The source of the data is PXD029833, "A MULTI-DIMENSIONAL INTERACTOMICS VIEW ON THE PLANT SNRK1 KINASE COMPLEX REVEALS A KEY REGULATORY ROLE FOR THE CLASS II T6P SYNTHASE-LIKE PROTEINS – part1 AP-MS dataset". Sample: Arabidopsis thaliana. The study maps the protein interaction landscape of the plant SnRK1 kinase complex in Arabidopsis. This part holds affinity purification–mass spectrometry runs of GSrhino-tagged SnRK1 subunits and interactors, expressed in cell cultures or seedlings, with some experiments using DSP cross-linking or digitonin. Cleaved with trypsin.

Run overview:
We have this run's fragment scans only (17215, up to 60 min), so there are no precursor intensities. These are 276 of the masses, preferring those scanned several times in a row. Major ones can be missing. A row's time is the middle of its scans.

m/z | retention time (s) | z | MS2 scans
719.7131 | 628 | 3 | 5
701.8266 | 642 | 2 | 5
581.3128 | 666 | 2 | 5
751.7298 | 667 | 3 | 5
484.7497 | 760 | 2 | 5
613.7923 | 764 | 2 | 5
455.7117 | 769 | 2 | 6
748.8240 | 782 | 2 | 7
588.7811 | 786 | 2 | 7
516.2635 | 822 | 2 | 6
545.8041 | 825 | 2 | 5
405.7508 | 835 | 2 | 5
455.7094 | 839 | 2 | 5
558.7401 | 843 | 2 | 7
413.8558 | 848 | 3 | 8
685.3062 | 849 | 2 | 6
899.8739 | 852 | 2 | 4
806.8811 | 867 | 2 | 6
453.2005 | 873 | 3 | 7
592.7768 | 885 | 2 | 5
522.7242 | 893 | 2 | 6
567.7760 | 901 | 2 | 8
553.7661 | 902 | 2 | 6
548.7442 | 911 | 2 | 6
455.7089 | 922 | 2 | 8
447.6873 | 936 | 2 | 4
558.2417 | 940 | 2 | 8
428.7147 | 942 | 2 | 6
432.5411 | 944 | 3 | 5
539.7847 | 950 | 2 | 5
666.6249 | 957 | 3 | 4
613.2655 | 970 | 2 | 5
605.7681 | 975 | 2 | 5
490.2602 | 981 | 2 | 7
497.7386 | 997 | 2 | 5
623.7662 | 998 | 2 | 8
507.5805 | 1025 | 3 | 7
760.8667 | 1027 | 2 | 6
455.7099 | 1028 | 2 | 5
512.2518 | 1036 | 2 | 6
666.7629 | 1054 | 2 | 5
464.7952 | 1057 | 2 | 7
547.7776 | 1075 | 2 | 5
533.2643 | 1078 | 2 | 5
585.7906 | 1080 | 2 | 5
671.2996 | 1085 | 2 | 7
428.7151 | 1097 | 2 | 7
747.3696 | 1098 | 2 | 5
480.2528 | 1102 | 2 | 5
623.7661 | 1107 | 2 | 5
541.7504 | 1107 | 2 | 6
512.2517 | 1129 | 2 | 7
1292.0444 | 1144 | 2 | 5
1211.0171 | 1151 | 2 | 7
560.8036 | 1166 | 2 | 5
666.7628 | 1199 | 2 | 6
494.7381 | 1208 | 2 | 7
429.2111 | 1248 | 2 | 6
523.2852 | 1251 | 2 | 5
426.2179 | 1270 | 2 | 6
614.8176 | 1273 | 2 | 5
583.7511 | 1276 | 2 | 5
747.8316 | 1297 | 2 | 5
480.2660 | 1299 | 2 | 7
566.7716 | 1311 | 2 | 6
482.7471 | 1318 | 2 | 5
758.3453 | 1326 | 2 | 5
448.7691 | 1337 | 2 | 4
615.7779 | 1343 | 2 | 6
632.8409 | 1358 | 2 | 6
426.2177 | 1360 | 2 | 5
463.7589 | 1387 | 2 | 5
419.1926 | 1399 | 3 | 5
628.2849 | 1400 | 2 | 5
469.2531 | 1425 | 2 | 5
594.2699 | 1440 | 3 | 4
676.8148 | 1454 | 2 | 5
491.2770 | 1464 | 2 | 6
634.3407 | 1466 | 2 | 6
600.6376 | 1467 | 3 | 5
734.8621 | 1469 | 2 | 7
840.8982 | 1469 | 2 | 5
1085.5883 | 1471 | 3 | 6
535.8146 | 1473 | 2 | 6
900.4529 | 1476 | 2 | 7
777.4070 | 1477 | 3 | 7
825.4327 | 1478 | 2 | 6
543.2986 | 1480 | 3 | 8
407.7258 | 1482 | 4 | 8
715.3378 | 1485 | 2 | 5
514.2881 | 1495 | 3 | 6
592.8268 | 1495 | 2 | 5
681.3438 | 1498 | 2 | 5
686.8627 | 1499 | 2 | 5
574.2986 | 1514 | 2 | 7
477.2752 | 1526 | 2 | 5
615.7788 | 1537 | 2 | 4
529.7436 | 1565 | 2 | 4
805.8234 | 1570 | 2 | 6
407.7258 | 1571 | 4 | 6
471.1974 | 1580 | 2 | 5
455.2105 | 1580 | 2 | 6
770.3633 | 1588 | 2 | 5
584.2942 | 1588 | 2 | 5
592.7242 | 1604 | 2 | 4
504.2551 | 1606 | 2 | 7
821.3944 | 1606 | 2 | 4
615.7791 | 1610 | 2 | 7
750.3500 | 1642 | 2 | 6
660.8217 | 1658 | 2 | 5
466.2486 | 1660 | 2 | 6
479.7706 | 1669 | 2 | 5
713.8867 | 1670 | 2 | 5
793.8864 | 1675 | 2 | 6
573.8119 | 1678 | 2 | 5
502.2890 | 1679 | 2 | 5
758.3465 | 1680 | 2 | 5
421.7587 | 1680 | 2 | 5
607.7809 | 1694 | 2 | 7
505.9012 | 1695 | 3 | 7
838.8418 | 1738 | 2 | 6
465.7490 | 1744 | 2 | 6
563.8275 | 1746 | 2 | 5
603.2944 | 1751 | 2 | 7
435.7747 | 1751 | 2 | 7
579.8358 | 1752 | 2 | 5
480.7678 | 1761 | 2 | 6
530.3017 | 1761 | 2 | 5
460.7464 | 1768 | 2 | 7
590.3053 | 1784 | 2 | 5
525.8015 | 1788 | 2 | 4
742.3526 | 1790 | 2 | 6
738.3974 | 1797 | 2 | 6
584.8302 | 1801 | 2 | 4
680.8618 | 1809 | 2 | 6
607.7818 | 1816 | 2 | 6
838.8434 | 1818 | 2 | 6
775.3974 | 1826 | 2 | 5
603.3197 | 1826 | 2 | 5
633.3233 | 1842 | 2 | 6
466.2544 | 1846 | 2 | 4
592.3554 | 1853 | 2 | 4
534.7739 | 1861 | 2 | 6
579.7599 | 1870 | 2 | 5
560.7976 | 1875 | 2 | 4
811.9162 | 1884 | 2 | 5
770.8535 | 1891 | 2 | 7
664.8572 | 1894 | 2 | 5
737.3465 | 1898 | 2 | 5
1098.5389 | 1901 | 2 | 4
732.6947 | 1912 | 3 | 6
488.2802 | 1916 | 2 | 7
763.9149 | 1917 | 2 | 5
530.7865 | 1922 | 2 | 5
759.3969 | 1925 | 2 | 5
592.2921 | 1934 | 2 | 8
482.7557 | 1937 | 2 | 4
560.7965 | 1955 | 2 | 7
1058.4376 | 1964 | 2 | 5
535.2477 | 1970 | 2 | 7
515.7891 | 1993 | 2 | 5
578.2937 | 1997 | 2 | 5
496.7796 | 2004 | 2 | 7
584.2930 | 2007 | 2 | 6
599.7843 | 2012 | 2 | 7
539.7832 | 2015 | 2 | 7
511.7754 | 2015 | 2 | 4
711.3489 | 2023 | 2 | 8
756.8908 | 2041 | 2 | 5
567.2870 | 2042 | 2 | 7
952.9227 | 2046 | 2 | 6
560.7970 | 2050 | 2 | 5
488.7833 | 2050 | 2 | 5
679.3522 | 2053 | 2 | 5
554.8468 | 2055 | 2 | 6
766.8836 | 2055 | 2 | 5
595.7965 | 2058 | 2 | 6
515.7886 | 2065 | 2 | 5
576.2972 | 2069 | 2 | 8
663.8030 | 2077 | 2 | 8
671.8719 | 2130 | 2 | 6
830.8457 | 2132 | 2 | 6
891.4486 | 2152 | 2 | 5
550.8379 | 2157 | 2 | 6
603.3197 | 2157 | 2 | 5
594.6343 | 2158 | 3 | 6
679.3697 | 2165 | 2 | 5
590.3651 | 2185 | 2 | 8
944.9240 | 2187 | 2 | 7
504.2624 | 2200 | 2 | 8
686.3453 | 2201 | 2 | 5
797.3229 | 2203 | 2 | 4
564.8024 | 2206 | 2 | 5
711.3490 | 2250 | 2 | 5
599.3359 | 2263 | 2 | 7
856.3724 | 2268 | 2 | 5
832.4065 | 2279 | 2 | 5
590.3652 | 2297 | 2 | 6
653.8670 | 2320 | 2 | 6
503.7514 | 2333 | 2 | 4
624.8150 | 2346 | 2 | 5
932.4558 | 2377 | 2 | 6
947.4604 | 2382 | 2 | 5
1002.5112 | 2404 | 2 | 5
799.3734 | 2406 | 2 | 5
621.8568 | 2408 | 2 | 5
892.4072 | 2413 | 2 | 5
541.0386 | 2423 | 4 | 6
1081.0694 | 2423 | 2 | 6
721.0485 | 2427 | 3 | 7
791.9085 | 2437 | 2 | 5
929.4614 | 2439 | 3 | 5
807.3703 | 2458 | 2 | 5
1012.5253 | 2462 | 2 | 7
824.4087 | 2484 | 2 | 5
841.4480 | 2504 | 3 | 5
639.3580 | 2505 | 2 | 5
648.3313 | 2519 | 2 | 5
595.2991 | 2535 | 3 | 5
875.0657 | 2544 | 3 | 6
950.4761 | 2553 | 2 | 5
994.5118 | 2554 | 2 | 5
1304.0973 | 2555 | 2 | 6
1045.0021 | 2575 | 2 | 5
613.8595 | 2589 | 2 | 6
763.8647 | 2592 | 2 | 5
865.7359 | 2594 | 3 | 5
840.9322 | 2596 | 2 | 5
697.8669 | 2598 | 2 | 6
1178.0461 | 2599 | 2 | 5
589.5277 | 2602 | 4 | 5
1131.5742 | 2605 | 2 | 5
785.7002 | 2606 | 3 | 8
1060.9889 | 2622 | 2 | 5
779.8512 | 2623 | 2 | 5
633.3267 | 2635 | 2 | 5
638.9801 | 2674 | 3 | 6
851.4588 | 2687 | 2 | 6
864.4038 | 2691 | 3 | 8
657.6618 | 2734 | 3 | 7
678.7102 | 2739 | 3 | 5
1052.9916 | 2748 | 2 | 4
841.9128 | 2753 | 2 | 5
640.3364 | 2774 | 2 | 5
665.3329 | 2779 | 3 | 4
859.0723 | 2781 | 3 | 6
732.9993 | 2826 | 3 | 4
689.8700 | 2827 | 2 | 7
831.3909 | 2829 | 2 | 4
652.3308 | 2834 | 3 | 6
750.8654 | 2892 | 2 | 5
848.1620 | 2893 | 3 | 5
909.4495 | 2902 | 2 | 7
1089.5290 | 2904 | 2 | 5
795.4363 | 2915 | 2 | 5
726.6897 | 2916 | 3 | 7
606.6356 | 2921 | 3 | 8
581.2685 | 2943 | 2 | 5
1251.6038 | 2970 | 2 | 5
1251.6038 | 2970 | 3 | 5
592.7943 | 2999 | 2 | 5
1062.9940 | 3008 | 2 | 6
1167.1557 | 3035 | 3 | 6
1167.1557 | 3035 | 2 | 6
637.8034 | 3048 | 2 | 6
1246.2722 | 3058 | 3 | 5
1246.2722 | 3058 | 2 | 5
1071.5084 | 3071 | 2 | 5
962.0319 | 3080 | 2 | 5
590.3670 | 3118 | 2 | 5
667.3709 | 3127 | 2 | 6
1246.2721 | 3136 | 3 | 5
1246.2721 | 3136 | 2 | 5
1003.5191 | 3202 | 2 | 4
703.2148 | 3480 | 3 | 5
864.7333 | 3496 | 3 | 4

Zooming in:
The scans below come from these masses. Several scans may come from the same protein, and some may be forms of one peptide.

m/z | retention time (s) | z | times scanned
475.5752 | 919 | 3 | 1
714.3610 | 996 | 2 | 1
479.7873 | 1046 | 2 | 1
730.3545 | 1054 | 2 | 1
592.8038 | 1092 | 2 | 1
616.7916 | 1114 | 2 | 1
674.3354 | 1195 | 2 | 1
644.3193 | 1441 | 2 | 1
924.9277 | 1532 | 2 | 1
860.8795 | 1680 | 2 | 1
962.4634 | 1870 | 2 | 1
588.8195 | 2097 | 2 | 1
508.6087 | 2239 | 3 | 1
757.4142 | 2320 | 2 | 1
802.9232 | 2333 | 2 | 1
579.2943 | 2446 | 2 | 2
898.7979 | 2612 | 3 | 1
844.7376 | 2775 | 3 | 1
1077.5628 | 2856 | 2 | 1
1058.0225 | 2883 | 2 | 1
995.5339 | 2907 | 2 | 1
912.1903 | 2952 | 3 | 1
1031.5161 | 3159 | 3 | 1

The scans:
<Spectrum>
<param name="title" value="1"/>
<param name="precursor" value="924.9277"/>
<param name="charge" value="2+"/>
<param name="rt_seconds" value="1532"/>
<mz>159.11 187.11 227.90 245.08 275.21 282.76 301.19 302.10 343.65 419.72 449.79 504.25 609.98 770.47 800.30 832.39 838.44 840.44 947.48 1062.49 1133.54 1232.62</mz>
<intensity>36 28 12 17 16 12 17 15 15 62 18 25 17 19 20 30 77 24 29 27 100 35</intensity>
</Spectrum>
ID: SVGEDEVADDLNASGDKK (very likely)
Fragment annotation: 275.21 = y2, 947.48 = y9, 1062.49 = y10, 1133.54 = y11, 1232.62 = y12, 187.11 = b2, 159.11 = a2, 245.08 = int(ED), 302.10 = int(GED)

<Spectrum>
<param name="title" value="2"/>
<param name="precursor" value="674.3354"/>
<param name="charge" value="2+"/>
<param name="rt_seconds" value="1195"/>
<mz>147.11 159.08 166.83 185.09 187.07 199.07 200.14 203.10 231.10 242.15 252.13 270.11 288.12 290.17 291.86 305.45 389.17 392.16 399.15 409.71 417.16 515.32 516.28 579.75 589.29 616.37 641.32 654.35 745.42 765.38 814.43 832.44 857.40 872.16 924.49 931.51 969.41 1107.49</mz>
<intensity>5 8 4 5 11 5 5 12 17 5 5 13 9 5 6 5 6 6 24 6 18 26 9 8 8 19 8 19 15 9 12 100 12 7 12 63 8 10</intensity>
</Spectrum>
ID: ADTEVSETPTAVK (near certain)
Fragment annotation: 147.11 = y1, 515.32 = y5, 616.37 = y6, 745.42 = y7, 832.44 = y8, 931.51 = y9, 187.07 = b2, 288.12 = b3, 417.16 = b4, 814.43 = y8-H2O, 270.11 = b3-H2O, 399.15 = b4-H2O, 159.08 = a2, 389.17 = a4, 203.10 = int(TE-CO), 231.10 = int(TE)

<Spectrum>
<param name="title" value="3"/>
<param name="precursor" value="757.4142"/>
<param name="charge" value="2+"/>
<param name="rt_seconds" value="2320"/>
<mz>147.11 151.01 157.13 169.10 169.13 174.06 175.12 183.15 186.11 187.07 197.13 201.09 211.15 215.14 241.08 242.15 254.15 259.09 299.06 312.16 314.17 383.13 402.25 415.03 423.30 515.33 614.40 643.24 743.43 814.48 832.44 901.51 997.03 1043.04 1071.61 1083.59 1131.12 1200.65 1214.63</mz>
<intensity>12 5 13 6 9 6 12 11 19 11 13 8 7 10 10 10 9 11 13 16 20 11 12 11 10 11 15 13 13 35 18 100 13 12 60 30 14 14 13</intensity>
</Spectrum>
ID: LAEEGISAEVINLR (near certain)
Fragment annotation: 175.12 = y1, 402.25 = y3, 515.33 = y4, 614.40 = y5, 743.43 = y6, 814.48 = y7, 901.51 = y8, 1071.61 = y10, 1200.65 = y11, 314.17 = b3, 157.13 = a2, 187.07 = int(EG), 201.09 = int(AE), 241.08 = int(EE-H2O), 259.09 = int(EE)

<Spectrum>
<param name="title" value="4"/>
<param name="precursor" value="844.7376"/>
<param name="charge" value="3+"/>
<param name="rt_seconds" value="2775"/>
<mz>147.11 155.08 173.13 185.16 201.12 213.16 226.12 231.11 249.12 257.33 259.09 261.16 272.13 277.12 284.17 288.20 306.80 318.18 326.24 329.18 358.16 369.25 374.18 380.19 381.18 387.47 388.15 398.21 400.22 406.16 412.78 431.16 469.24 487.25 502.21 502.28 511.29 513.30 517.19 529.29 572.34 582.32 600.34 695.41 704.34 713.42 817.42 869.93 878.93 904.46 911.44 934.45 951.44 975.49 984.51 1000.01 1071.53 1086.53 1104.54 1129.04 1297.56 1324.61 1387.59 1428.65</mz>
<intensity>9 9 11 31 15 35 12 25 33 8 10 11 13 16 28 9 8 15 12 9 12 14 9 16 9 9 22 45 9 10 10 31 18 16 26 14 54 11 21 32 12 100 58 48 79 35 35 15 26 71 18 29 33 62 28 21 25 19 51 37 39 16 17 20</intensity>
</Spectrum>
ID: EFEELQSHVESLEASLSDAFHK (near certain)
Fragment annotation: 147.11 = y1, 284.17 = y2, 502.28 = y4, 704.34 = y6, 817.42 = y7, 904.46 = y8, 975.49 = y9, 1104.54 = y10, 878.93 = y16 2+, 277.12 = b2, 406.16 = b3, 1428.65 = b12, 1086.53 = y10-H2O, 869.93 = y16-H2O 2+, 934.45 = y17-NH3 2+, 388.15 = b3-H2O, 517.19 = b4-H2O, 1297.56 = b11-H2O, 249.12 = a2, 329.18 = int(LQS)

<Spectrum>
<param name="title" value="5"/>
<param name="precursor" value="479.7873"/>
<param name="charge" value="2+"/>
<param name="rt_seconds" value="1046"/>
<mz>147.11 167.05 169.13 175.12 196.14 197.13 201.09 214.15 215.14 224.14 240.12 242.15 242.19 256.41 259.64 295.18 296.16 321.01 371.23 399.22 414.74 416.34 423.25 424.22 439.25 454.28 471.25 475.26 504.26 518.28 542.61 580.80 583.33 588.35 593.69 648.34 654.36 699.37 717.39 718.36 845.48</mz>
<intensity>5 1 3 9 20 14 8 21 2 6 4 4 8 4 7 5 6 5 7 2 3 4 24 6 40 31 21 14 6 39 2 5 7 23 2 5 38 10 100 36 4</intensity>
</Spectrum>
ID: LKELSNVR (near certain)
Fragment annotation: 175.12 = y1, 475.26 = y4, 588.35 = y5, 717.39 = y6, 845.48 = y7, 423.25 = y7 2+, 242.19 = b2, 371.23 = b3, 699.37 = y6-H2O, 414.74 = y7-NH3 2+

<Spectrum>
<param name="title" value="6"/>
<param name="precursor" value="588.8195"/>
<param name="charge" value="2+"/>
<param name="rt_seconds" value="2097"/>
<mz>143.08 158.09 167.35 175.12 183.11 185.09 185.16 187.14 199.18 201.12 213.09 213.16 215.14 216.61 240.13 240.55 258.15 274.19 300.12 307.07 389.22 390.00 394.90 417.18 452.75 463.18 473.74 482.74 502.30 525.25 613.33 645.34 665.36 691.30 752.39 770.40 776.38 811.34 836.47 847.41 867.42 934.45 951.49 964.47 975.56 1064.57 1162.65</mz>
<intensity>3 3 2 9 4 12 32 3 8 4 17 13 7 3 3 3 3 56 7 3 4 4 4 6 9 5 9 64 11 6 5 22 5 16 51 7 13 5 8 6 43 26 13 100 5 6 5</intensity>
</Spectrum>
ID: VLPDSYLDVR (near certain)
Fragment annotation: 175.12 = y1, 274.19 = y2, 389.22 = y3, 502.30 = y4, 665.36 = y5, 752.39 = y6, 867.42 = y7, 964.47 = y8, 482.74 = y8 2+, 213.16 = b2, 158.09 = y1-NH3, 473.74 = y8-H2O 2+, 185.16 = a2, 185.09 = int(PD-CO), 213.09 = int(PD), 300.12 = int(PDS), 463.18 = int(PDSY), 691.30 = int(PDSYLD)

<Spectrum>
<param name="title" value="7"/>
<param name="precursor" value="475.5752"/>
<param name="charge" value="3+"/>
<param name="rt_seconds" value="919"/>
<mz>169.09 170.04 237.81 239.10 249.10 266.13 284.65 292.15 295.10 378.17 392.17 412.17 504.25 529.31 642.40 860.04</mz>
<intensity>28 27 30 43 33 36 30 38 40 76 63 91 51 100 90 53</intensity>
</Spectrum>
ID: HQHDQHISGPLR (very likely)
Fragment annotation: 529.31 = y5, 642.40 = y6, 266.13 = b2, 392.17 = b6 2+, 249.10 = b2-NH3

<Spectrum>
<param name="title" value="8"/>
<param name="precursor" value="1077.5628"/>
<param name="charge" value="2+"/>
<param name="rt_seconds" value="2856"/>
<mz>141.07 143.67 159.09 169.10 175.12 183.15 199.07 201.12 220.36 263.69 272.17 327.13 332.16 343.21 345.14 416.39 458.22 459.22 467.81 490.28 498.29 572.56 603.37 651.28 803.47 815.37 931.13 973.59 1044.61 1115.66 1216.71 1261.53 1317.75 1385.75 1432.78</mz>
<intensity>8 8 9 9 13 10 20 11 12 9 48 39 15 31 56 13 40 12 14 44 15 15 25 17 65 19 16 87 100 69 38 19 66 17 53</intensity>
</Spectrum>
ID: DTQLYTDTTAAGISLLFAPR (near certain)
Fragment annotation: 175.12 = y1, 272.17 = y2, 343.21 = y3, 490.28 = y4, 603.37 = y5, 803.47 = y7, 973.59 = y9, 1044.61 = y10, 1115.66 = y11, 1216.71 = y12, 1317.75 = y13, 1432.78 = y14, 345.14 = b3, 458.22 = b4, 199.07 = b2-H2O, 327.13 = b3-H2O, 169.10 = int(AP), 201.12 = int(IS)

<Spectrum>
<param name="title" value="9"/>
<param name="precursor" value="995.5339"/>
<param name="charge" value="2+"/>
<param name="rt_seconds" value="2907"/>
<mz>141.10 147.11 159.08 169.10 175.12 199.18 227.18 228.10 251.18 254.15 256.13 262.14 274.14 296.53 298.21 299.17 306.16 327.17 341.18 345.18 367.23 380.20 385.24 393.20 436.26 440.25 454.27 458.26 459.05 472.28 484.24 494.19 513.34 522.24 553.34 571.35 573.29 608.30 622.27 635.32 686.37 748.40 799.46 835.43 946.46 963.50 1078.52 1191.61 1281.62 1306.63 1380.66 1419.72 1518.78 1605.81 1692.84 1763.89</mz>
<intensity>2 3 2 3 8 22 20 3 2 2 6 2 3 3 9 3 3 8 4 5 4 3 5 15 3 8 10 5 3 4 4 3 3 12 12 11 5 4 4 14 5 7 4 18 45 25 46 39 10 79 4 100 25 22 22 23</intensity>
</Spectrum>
ID: LIASSVLDLDQSLLESMR (near certain)
Fragment annotation: 175.12 = y1, 306.16 = y2, 393.20 = y3, 522.24 = y4, 635.32 = y5, 748.40 = y6, 835.43 = y7, 963.50 = y8, 1078.52 = y9, 1191.61 = y10, 1306.63 = y11, 1419.72 = y12, 1518.78 = y13, 1605.81 = y14, 1692.84 = y15, 1763.89 = y16, 227.18 = b2, 298.21 = b3, 385.24 = b4, 472.28 = b5, 571.35 = b6, 799.46 = b8, 946.46 = y8-NH3, 367.23 = b4-H2O, 454.27 = b5-H2O, 553.34 = b6-H2O, 199.18 = a2, 159.08 = int(AS), 256.13 = int(SSV-H2O), 274.14 = int(SSV), 345.18 = int(ASSV)

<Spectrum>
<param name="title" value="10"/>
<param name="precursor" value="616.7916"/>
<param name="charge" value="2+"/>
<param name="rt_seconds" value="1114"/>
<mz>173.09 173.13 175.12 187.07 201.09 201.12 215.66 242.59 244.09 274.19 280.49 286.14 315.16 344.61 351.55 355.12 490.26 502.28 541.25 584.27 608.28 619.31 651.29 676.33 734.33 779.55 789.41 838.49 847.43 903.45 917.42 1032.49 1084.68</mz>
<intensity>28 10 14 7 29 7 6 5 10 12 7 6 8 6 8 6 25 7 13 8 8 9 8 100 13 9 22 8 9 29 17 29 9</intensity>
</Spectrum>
ID: AEENLGESEVR (near certain)
Fragment annotation: 175.12 = y1, 274.19 = y2, 490.26 = y4, 676.33 = y6, 789.41 = y7, 903.45 = y8, 1032.49 = y9, 201.09 = b2, 173.09 = a2, 608.28 = precursor-NH3 2+, 187.07 = int(GE), 244.09 = int(EN)

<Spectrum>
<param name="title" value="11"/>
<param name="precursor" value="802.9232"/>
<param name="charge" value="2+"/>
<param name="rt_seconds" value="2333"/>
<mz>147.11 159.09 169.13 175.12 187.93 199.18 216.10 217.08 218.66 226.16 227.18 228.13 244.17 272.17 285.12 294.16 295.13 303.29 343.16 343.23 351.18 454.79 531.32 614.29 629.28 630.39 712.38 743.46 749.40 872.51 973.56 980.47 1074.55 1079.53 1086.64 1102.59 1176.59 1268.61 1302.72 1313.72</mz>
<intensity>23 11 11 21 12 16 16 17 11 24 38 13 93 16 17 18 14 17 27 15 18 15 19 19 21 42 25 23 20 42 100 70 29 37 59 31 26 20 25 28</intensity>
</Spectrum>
ID: GASSSELTEIVSTVPK (near certain)
Fragment annotation: 147.11 = y1, 244.17 = y2, 343.23 = y3, 531.32 = y5, 630.39 = y6, 743.46 = y7, 872.51 = y8, 973.56 = y9, 1086.64 = y10, 1302.72 = y12, 216.10 = b3, 1074.55 = b11, 226.16 = y2-H2O, 285.12 = b4-H2O, 614.29 = b7-H2O, 217.08 = int(SE)

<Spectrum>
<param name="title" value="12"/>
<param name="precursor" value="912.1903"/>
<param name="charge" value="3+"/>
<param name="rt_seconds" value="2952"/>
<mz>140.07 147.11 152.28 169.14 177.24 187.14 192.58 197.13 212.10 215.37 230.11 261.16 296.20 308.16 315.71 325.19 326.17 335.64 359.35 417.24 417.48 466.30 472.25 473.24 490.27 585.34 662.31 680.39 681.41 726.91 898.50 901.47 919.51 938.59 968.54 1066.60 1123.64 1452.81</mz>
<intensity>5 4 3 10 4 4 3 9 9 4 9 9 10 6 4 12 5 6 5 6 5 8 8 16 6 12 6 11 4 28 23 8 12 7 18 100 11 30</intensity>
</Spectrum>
ID: QTIFLPVVGLVDPDTLKPGDLVGVNK (very likely)
Fragment annotation: 147.11 = y1, 261.16 = y2, 417.24 = y4, 898.50 = y9, 1452.81 = y14, 726.91 = y14 2+, 968.54 = y19 2+, 1066.60 = y21 2+, 230.11 = b2, 490.27 = b4, 212.10 = b2-H2O, 325.19 = b3-H2O, 326.17 = b3-NH3, 472.25 = b4-H2O, 473.24 = b4-NH3, 585.34 = b5-H2O, 296.20 = int(PVV), 466.30 = int(PVVGL)

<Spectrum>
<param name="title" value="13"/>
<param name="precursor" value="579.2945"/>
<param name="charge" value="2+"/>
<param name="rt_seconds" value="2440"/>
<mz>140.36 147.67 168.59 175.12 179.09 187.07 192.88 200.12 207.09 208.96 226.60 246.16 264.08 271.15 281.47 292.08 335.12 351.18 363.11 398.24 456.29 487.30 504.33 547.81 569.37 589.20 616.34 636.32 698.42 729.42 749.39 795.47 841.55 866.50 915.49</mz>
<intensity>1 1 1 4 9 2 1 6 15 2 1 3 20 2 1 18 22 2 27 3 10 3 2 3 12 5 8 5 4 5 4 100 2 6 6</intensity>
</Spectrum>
ID: NETDELIPAR (very likely)
Fragment annotation: 175.12 = y1, 246.16 = y2, 456.29 = y4, 569.37 = y5, 698.42 = y6, 589.20 = b5

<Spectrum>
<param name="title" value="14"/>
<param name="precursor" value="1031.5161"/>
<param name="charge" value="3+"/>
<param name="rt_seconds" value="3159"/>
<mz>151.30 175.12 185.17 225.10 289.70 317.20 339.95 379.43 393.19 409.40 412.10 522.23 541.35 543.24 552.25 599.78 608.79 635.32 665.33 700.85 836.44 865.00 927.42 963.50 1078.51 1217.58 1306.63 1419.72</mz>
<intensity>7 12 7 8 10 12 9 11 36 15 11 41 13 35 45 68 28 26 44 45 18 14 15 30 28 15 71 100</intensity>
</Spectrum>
Against scan 9, this peptide measures about 1102.47 Da heavier. The peaks in common include that scan's y1, y3, y4, y5, y8, y9, y11 and y12.
ID: SHGM[Oxidation]APLYETLIASSVLDLDQSLLESMR (very likely)
Fragment annotation: 175.12 = y1, 393.19 = y3, 522.23 = y4, 635.32 = y5, 963.50 = y8, 1078.51 = y9, 1306.63 = y11, 1419.72 = y12, 552.25 = b10 2+, 608.79 = b11 2+, 665.33 = b12 2+, 700.85 = b13 2+, 543.24 = b10-H2O 2+, 599.78 = b11-H2O 2+

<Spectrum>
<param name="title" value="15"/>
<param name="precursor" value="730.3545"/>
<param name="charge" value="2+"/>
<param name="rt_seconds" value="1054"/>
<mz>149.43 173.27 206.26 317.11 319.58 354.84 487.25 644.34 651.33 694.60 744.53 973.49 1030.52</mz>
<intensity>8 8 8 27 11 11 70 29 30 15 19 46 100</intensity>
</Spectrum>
ID: SDNIGPPQPNQHR (very likely)
Fragment annotation: 651.33 = y5, 973.49 = y8, 487.25 = y8 2+, 1030.52 = y9, 317.11 = b3

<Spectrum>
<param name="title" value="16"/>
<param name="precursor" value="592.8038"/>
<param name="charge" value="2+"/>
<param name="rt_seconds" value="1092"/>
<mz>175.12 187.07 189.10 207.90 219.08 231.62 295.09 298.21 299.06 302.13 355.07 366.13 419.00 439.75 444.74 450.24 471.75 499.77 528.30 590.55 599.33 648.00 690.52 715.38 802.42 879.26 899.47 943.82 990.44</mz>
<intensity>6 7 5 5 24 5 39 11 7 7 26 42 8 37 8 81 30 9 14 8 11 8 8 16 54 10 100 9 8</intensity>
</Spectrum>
ID: ADVPSNNAIQR (near certain)
Fragment annotation: 175.12 = y1, 715.38 = y6, 802.42 = y7, 899.47 = y8, 450.24 = y8 2+, 499.77 = y9 2+, 187.07 = b2

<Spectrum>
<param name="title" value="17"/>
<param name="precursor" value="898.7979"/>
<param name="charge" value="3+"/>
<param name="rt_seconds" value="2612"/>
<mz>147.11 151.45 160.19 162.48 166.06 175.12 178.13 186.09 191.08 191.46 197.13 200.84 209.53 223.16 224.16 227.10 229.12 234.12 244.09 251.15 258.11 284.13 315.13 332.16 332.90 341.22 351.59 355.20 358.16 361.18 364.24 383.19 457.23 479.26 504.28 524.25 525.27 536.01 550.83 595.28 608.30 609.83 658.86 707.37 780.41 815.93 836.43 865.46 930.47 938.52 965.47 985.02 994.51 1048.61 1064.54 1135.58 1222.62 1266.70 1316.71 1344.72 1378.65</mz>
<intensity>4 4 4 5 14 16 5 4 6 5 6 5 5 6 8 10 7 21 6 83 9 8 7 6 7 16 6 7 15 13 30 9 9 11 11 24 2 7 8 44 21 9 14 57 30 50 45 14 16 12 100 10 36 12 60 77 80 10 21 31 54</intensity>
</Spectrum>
ID: LHLDEVKPEGVVNEAVEQIAYADR (near certain)
Fragment annotation: 175.12 = y1, 361.18 = y3, 524.25 = y4, 595.28 = y5, 836.43 = y7, 965.47 = y8, 1064.54 = y9, 1135.58 = y10, 1378.65 = y12, 930.47 = y17 2+, 994.51 = y18 2+, 1222.62 = y22 2+, 251.15 = b2, 364.24 = b3, 479.26 = b4, 608.30 = b5, 707.37 = b6, 1316.71 = b12, 658.86 = b12 2+, 780.41 = b14 2+, 815.93 = b15 2+, 865.46 = b16 2+, 985.02 = b18-H2O 2+, 223.16 = a2, 227.10 = int(PE), 229.12 = int(LD), 244.09 = int(NE), 258.11 = int(EQ), 284.13 = int(PEG), 315.13 = int(NEA), 358.16 = int(LDE), 383.19 = int(PEGV), 457.23 = int(LDEV)

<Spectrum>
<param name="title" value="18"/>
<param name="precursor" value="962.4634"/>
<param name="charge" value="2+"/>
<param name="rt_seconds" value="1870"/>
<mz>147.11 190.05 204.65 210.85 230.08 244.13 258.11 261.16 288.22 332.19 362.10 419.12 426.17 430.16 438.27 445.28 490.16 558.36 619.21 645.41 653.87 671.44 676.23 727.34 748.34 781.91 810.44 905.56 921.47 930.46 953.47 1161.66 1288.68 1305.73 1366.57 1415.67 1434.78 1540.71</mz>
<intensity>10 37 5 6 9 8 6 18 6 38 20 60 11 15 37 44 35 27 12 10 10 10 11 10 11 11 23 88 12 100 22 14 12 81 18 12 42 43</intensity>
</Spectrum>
ID: [Acetyl]-M[Oxidation]DGGAEGSQQPHLILANK (near certain)
Fragment annotation: 147.11 = y1, 261.16 = y2, 332.19 = y3, 445.28 = y4, 558.36 = y5, 671.44 = y6, 905.56 = y8, 1161.66 = y10, 1305.73 = y12, 1434.78 = y13, 781.91 = y15 2+, 810.44 = y16 2+, 190.05 = b1, 362.10 = b3, 419.12 = b4, 490.16 = b5, 619.21 = b6, 676.23 = b7, 1366.57 = b13, 244.13 = y2-NH3, 1288.68 = y12-NH3, 426.17 = b5-CH4SO, 1415.67 = b14-CH4SO, 953.47 = precursor-H2O 2+, 230.08 = int(DGG), 258.11 = int(GAE), 645.41 = int(PHLILA)

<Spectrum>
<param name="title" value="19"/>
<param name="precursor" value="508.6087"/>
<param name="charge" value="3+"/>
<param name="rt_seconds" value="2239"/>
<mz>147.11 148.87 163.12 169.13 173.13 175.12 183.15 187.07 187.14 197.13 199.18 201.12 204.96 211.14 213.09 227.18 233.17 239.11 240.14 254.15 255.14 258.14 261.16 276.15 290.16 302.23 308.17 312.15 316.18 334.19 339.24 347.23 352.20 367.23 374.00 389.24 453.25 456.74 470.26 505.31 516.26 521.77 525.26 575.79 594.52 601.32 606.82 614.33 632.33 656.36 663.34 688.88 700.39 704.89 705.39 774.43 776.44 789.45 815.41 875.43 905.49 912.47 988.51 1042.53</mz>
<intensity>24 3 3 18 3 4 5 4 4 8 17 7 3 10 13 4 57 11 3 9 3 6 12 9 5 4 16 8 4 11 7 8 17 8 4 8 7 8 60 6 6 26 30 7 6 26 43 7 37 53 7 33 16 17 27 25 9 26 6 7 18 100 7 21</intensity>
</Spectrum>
ID: FLLTHPDVPDIEK (near certain)
Fragment annotation: 147.11 = y1, 276.15 = y2, 389.24 = y3, 601.32 = y5, 700.39 = y6, 815.41 = y7, 912.47 = y8, 456.74 = y8 2+, 525.26 = y9 2+, 575.79 = y10 2+, 632.33 = y11 2+, 688.88 = y12 2+, 261.16 = b2, 258.14 = y2-H2O, 516.26 = y9-H2O 2+, 905.49 = b8-H2O, 453.25 = b8-H2O 2+, 233.17 = a2, 169.13 = int(VP-CO), 197.13 = int(VP), 199.18 = int(LL-CO), 213.09 = int(PD), 227.18 = int(LL), 239.11 = int(TH), 312.15 = int(PDV), 334.19 = int(LTH-H2O), 352.20 = int(LTH)

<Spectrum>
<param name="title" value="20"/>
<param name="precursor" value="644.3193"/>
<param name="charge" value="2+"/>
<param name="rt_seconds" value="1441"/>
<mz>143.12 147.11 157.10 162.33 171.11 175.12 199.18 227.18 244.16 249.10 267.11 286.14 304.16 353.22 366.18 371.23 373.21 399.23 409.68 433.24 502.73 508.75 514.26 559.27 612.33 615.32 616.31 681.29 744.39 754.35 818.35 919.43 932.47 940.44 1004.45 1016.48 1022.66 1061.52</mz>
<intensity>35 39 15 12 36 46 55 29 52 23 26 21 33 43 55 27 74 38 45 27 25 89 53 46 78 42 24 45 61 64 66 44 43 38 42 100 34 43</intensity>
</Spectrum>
ID: GLLSVHTM[Oxidation]EER (near certain)
Fragment annotation: 175.12 = y1, 304.16 = y2, 681.29 = y5, 818.35 = y6, 409.68 = y6 2+, 1004.45 = y8, 502.73 = y8 2+, 559.27 = y9 2+, 171.11 = b2, 371.23 = b4, 754.35 = y6-CH4SO, 353.22 = b4-H2O, 143.12 = a2, 612.33 = precursor-CH4SO 2+

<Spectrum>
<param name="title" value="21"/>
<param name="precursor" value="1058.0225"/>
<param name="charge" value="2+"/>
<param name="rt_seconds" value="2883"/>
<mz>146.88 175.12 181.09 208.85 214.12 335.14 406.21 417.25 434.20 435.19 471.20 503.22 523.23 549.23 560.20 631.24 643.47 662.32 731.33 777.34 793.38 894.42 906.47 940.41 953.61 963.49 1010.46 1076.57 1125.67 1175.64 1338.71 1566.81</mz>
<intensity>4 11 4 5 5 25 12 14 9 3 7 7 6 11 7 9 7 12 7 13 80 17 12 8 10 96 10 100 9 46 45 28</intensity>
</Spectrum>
ID: YGNVDLDYVLGIGGFDLER (near certain)
Fragment annotation: 175.12 = y1, 417.25 = y3, 793.38 = y7, 906.47 = y8, 963.49 = y9, 1076.57 = y10, 1175.64 = y11, 1338.71 = y12, 1566.81 = y14, 335.14 = b3, 434.20 = b4, 549.23 = b5, 662.32 = b6, 777.34 = b7, 940.41 = b8, 406.21 = a4, 214.12 = int(NV)

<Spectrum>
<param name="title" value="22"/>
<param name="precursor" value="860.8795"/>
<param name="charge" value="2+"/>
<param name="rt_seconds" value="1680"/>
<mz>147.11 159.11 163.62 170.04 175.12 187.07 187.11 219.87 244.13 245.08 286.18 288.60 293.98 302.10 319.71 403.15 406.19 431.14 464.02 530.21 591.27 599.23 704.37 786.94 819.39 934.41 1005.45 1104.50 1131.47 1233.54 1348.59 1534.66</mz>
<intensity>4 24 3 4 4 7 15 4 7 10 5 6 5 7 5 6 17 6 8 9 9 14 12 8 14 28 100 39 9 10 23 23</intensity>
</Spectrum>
Compared with scan 1, this peptide measures about 128.10 Da lighter. The peaks in common include that scan's b2. Shifted by that mass: that scan's y2 to 147.11 (y1 here), y9 to 819.39 (y8 here), y10 to 934.41 (y9 here), y11 to 1005.45 (y10 here), y12 to 1104.50 (y11 here).
ID: SVGEDEVADDLNASGDK (near certain)
Fragment annotation: 147.11 = y1, 406.19 = y4, 591.27 = y6, 704.37 = y7, 819.39 = y8, 934.41 = y9, 1005.45 = y10, 1104.50 = y11, 1233.54 = y12, 1348.59 = y13, 1534.66 = y15, 187.11 = b2, 244.13 = b3, 599.23 = b6-H2O, 159.11 = a2, 187.07 = int(GE), 245.08 = int(ED), 302.10 = int(GED), 431.14 = int(GEDE)

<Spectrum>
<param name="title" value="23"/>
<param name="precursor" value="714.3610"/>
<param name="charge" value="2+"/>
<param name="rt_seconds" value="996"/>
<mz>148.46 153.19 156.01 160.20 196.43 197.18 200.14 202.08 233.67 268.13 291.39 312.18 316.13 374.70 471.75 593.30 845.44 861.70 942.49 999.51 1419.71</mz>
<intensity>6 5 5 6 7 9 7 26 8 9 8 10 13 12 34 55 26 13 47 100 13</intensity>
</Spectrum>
ID: SNNIGPPPPNQHR (near certain)
Fragment annotation: 374.70 = y6 2+, 845.44 = y7, 942.49 = y8, 471.75 = y8 2+, 999.51 = y9, 202.08 = b2, 316.13 = b3

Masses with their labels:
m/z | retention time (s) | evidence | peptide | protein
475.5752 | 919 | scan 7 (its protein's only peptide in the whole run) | HQHDQHISGPLR | UPL1 (or a close relative) (rests on one peptide)
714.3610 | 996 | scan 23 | SNNIGPPPPNQHR | hypothetical protein (A0A654E8D7)
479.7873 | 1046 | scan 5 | LKELSNVR | MORF8
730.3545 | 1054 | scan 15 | SDNIGPPQPNQHR | hypothetical protein (A0A654E8D7)
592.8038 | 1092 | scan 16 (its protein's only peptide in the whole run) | ADVPSNNAIQR | F12P21.4 (rests on one peptide)
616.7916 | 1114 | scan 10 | AEENLGESEVR | RPN7
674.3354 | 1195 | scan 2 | ADTEVSETPTAVK | EIF4B2
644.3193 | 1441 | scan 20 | GLLSVHTM[Oxidation]EER | CobW C-terminal domain-containing protein (A0A654ESB2)
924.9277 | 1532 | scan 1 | SVGEDEVADDLNASGDKK | hypothetical protein (A0A178VXM8)
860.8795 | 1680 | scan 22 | SVGEDEVADDLNASGDK | hypothetical protein (A0A178VXM8)
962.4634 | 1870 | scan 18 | [Acetyl]-M[Oxidation]DGGAEGSQQPHLILANK | RPN7
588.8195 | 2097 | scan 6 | VLPDSYLDVR | MORF8
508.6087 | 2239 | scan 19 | FLLTHPDVPDIEK | RPN7
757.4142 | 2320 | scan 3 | LAEEGISAEVINLR | PDH2
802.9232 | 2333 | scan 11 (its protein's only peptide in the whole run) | GASSSELTEIVSTVPK | Mitochondrial transcription termination factor family protein (A0A178WFG8) (rests on one peptide)
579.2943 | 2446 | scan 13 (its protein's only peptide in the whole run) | NETDELIPAR | Reverse transcriptase domain-containing protein (A0A178U5Y0) (rests on one peptide)
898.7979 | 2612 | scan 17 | LHLDEVKPEGVVNEAVEQIAYADR | CobW C-terminal domain-containing protein (A0A654ESB2)
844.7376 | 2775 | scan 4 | EFEELQSHVESLEASLSDAFHK | At4g15545
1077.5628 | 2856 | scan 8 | DTQLYTDTTAAGISLLFAPR | PRP8A
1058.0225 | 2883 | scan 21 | YGNVDLDYVLGIGGFDLER | CobW C-terminal domain-containing protein (A0A654ESB2)
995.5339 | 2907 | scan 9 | LIASSVLDLDQSLLESMR | RPN7
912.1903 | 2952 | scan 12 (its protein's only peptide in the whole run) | QTIFLPVVGLVDPDTLKPGDLVGVNK | RPT5B (rests on one peptide)
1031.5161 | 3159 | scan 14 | SHGM[Oxidation]APLYETLIASSVLDLDQSLLESMR | RPN7

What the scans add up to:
- Scans 1 and 22: 2 peptides of hypothetical protein (At2g42650, A0A178VXM8). These scans cover residues 307-324 of its 372 residues.
- Scans 5 and 6: 2 peptides of Multiple organellar RNA editing factor 8, chloroplastic/mitochondrial (MORF8, Q9LKA5). These scans cover residues 161-168 and 170-179 of its 395 residues.
- Scans 9, 10, 14, 18 and 19: 5 peptides of 26S proteasome non-ATPase regulatory subunit 6 homolog (RPN7, Q93Y35). These scans cover residues 1-18, 20-32, 45-72 and 89-99 of its 387 residues.
- Scans 15 and 23: 2 peptides of hypothetical protein (AN1_LOCUS1100, A0A654E8D7). These scans cover residues 80-92 and 104-116 of its 1188 residues.
- Scans 17, 20 and 21: 3 peptides of CobW C-terminal domain-containing protein (At1g80480, A0A654ESB2). These scans cover residues 222-245, 280-298 and 385-395 of its 444 residues.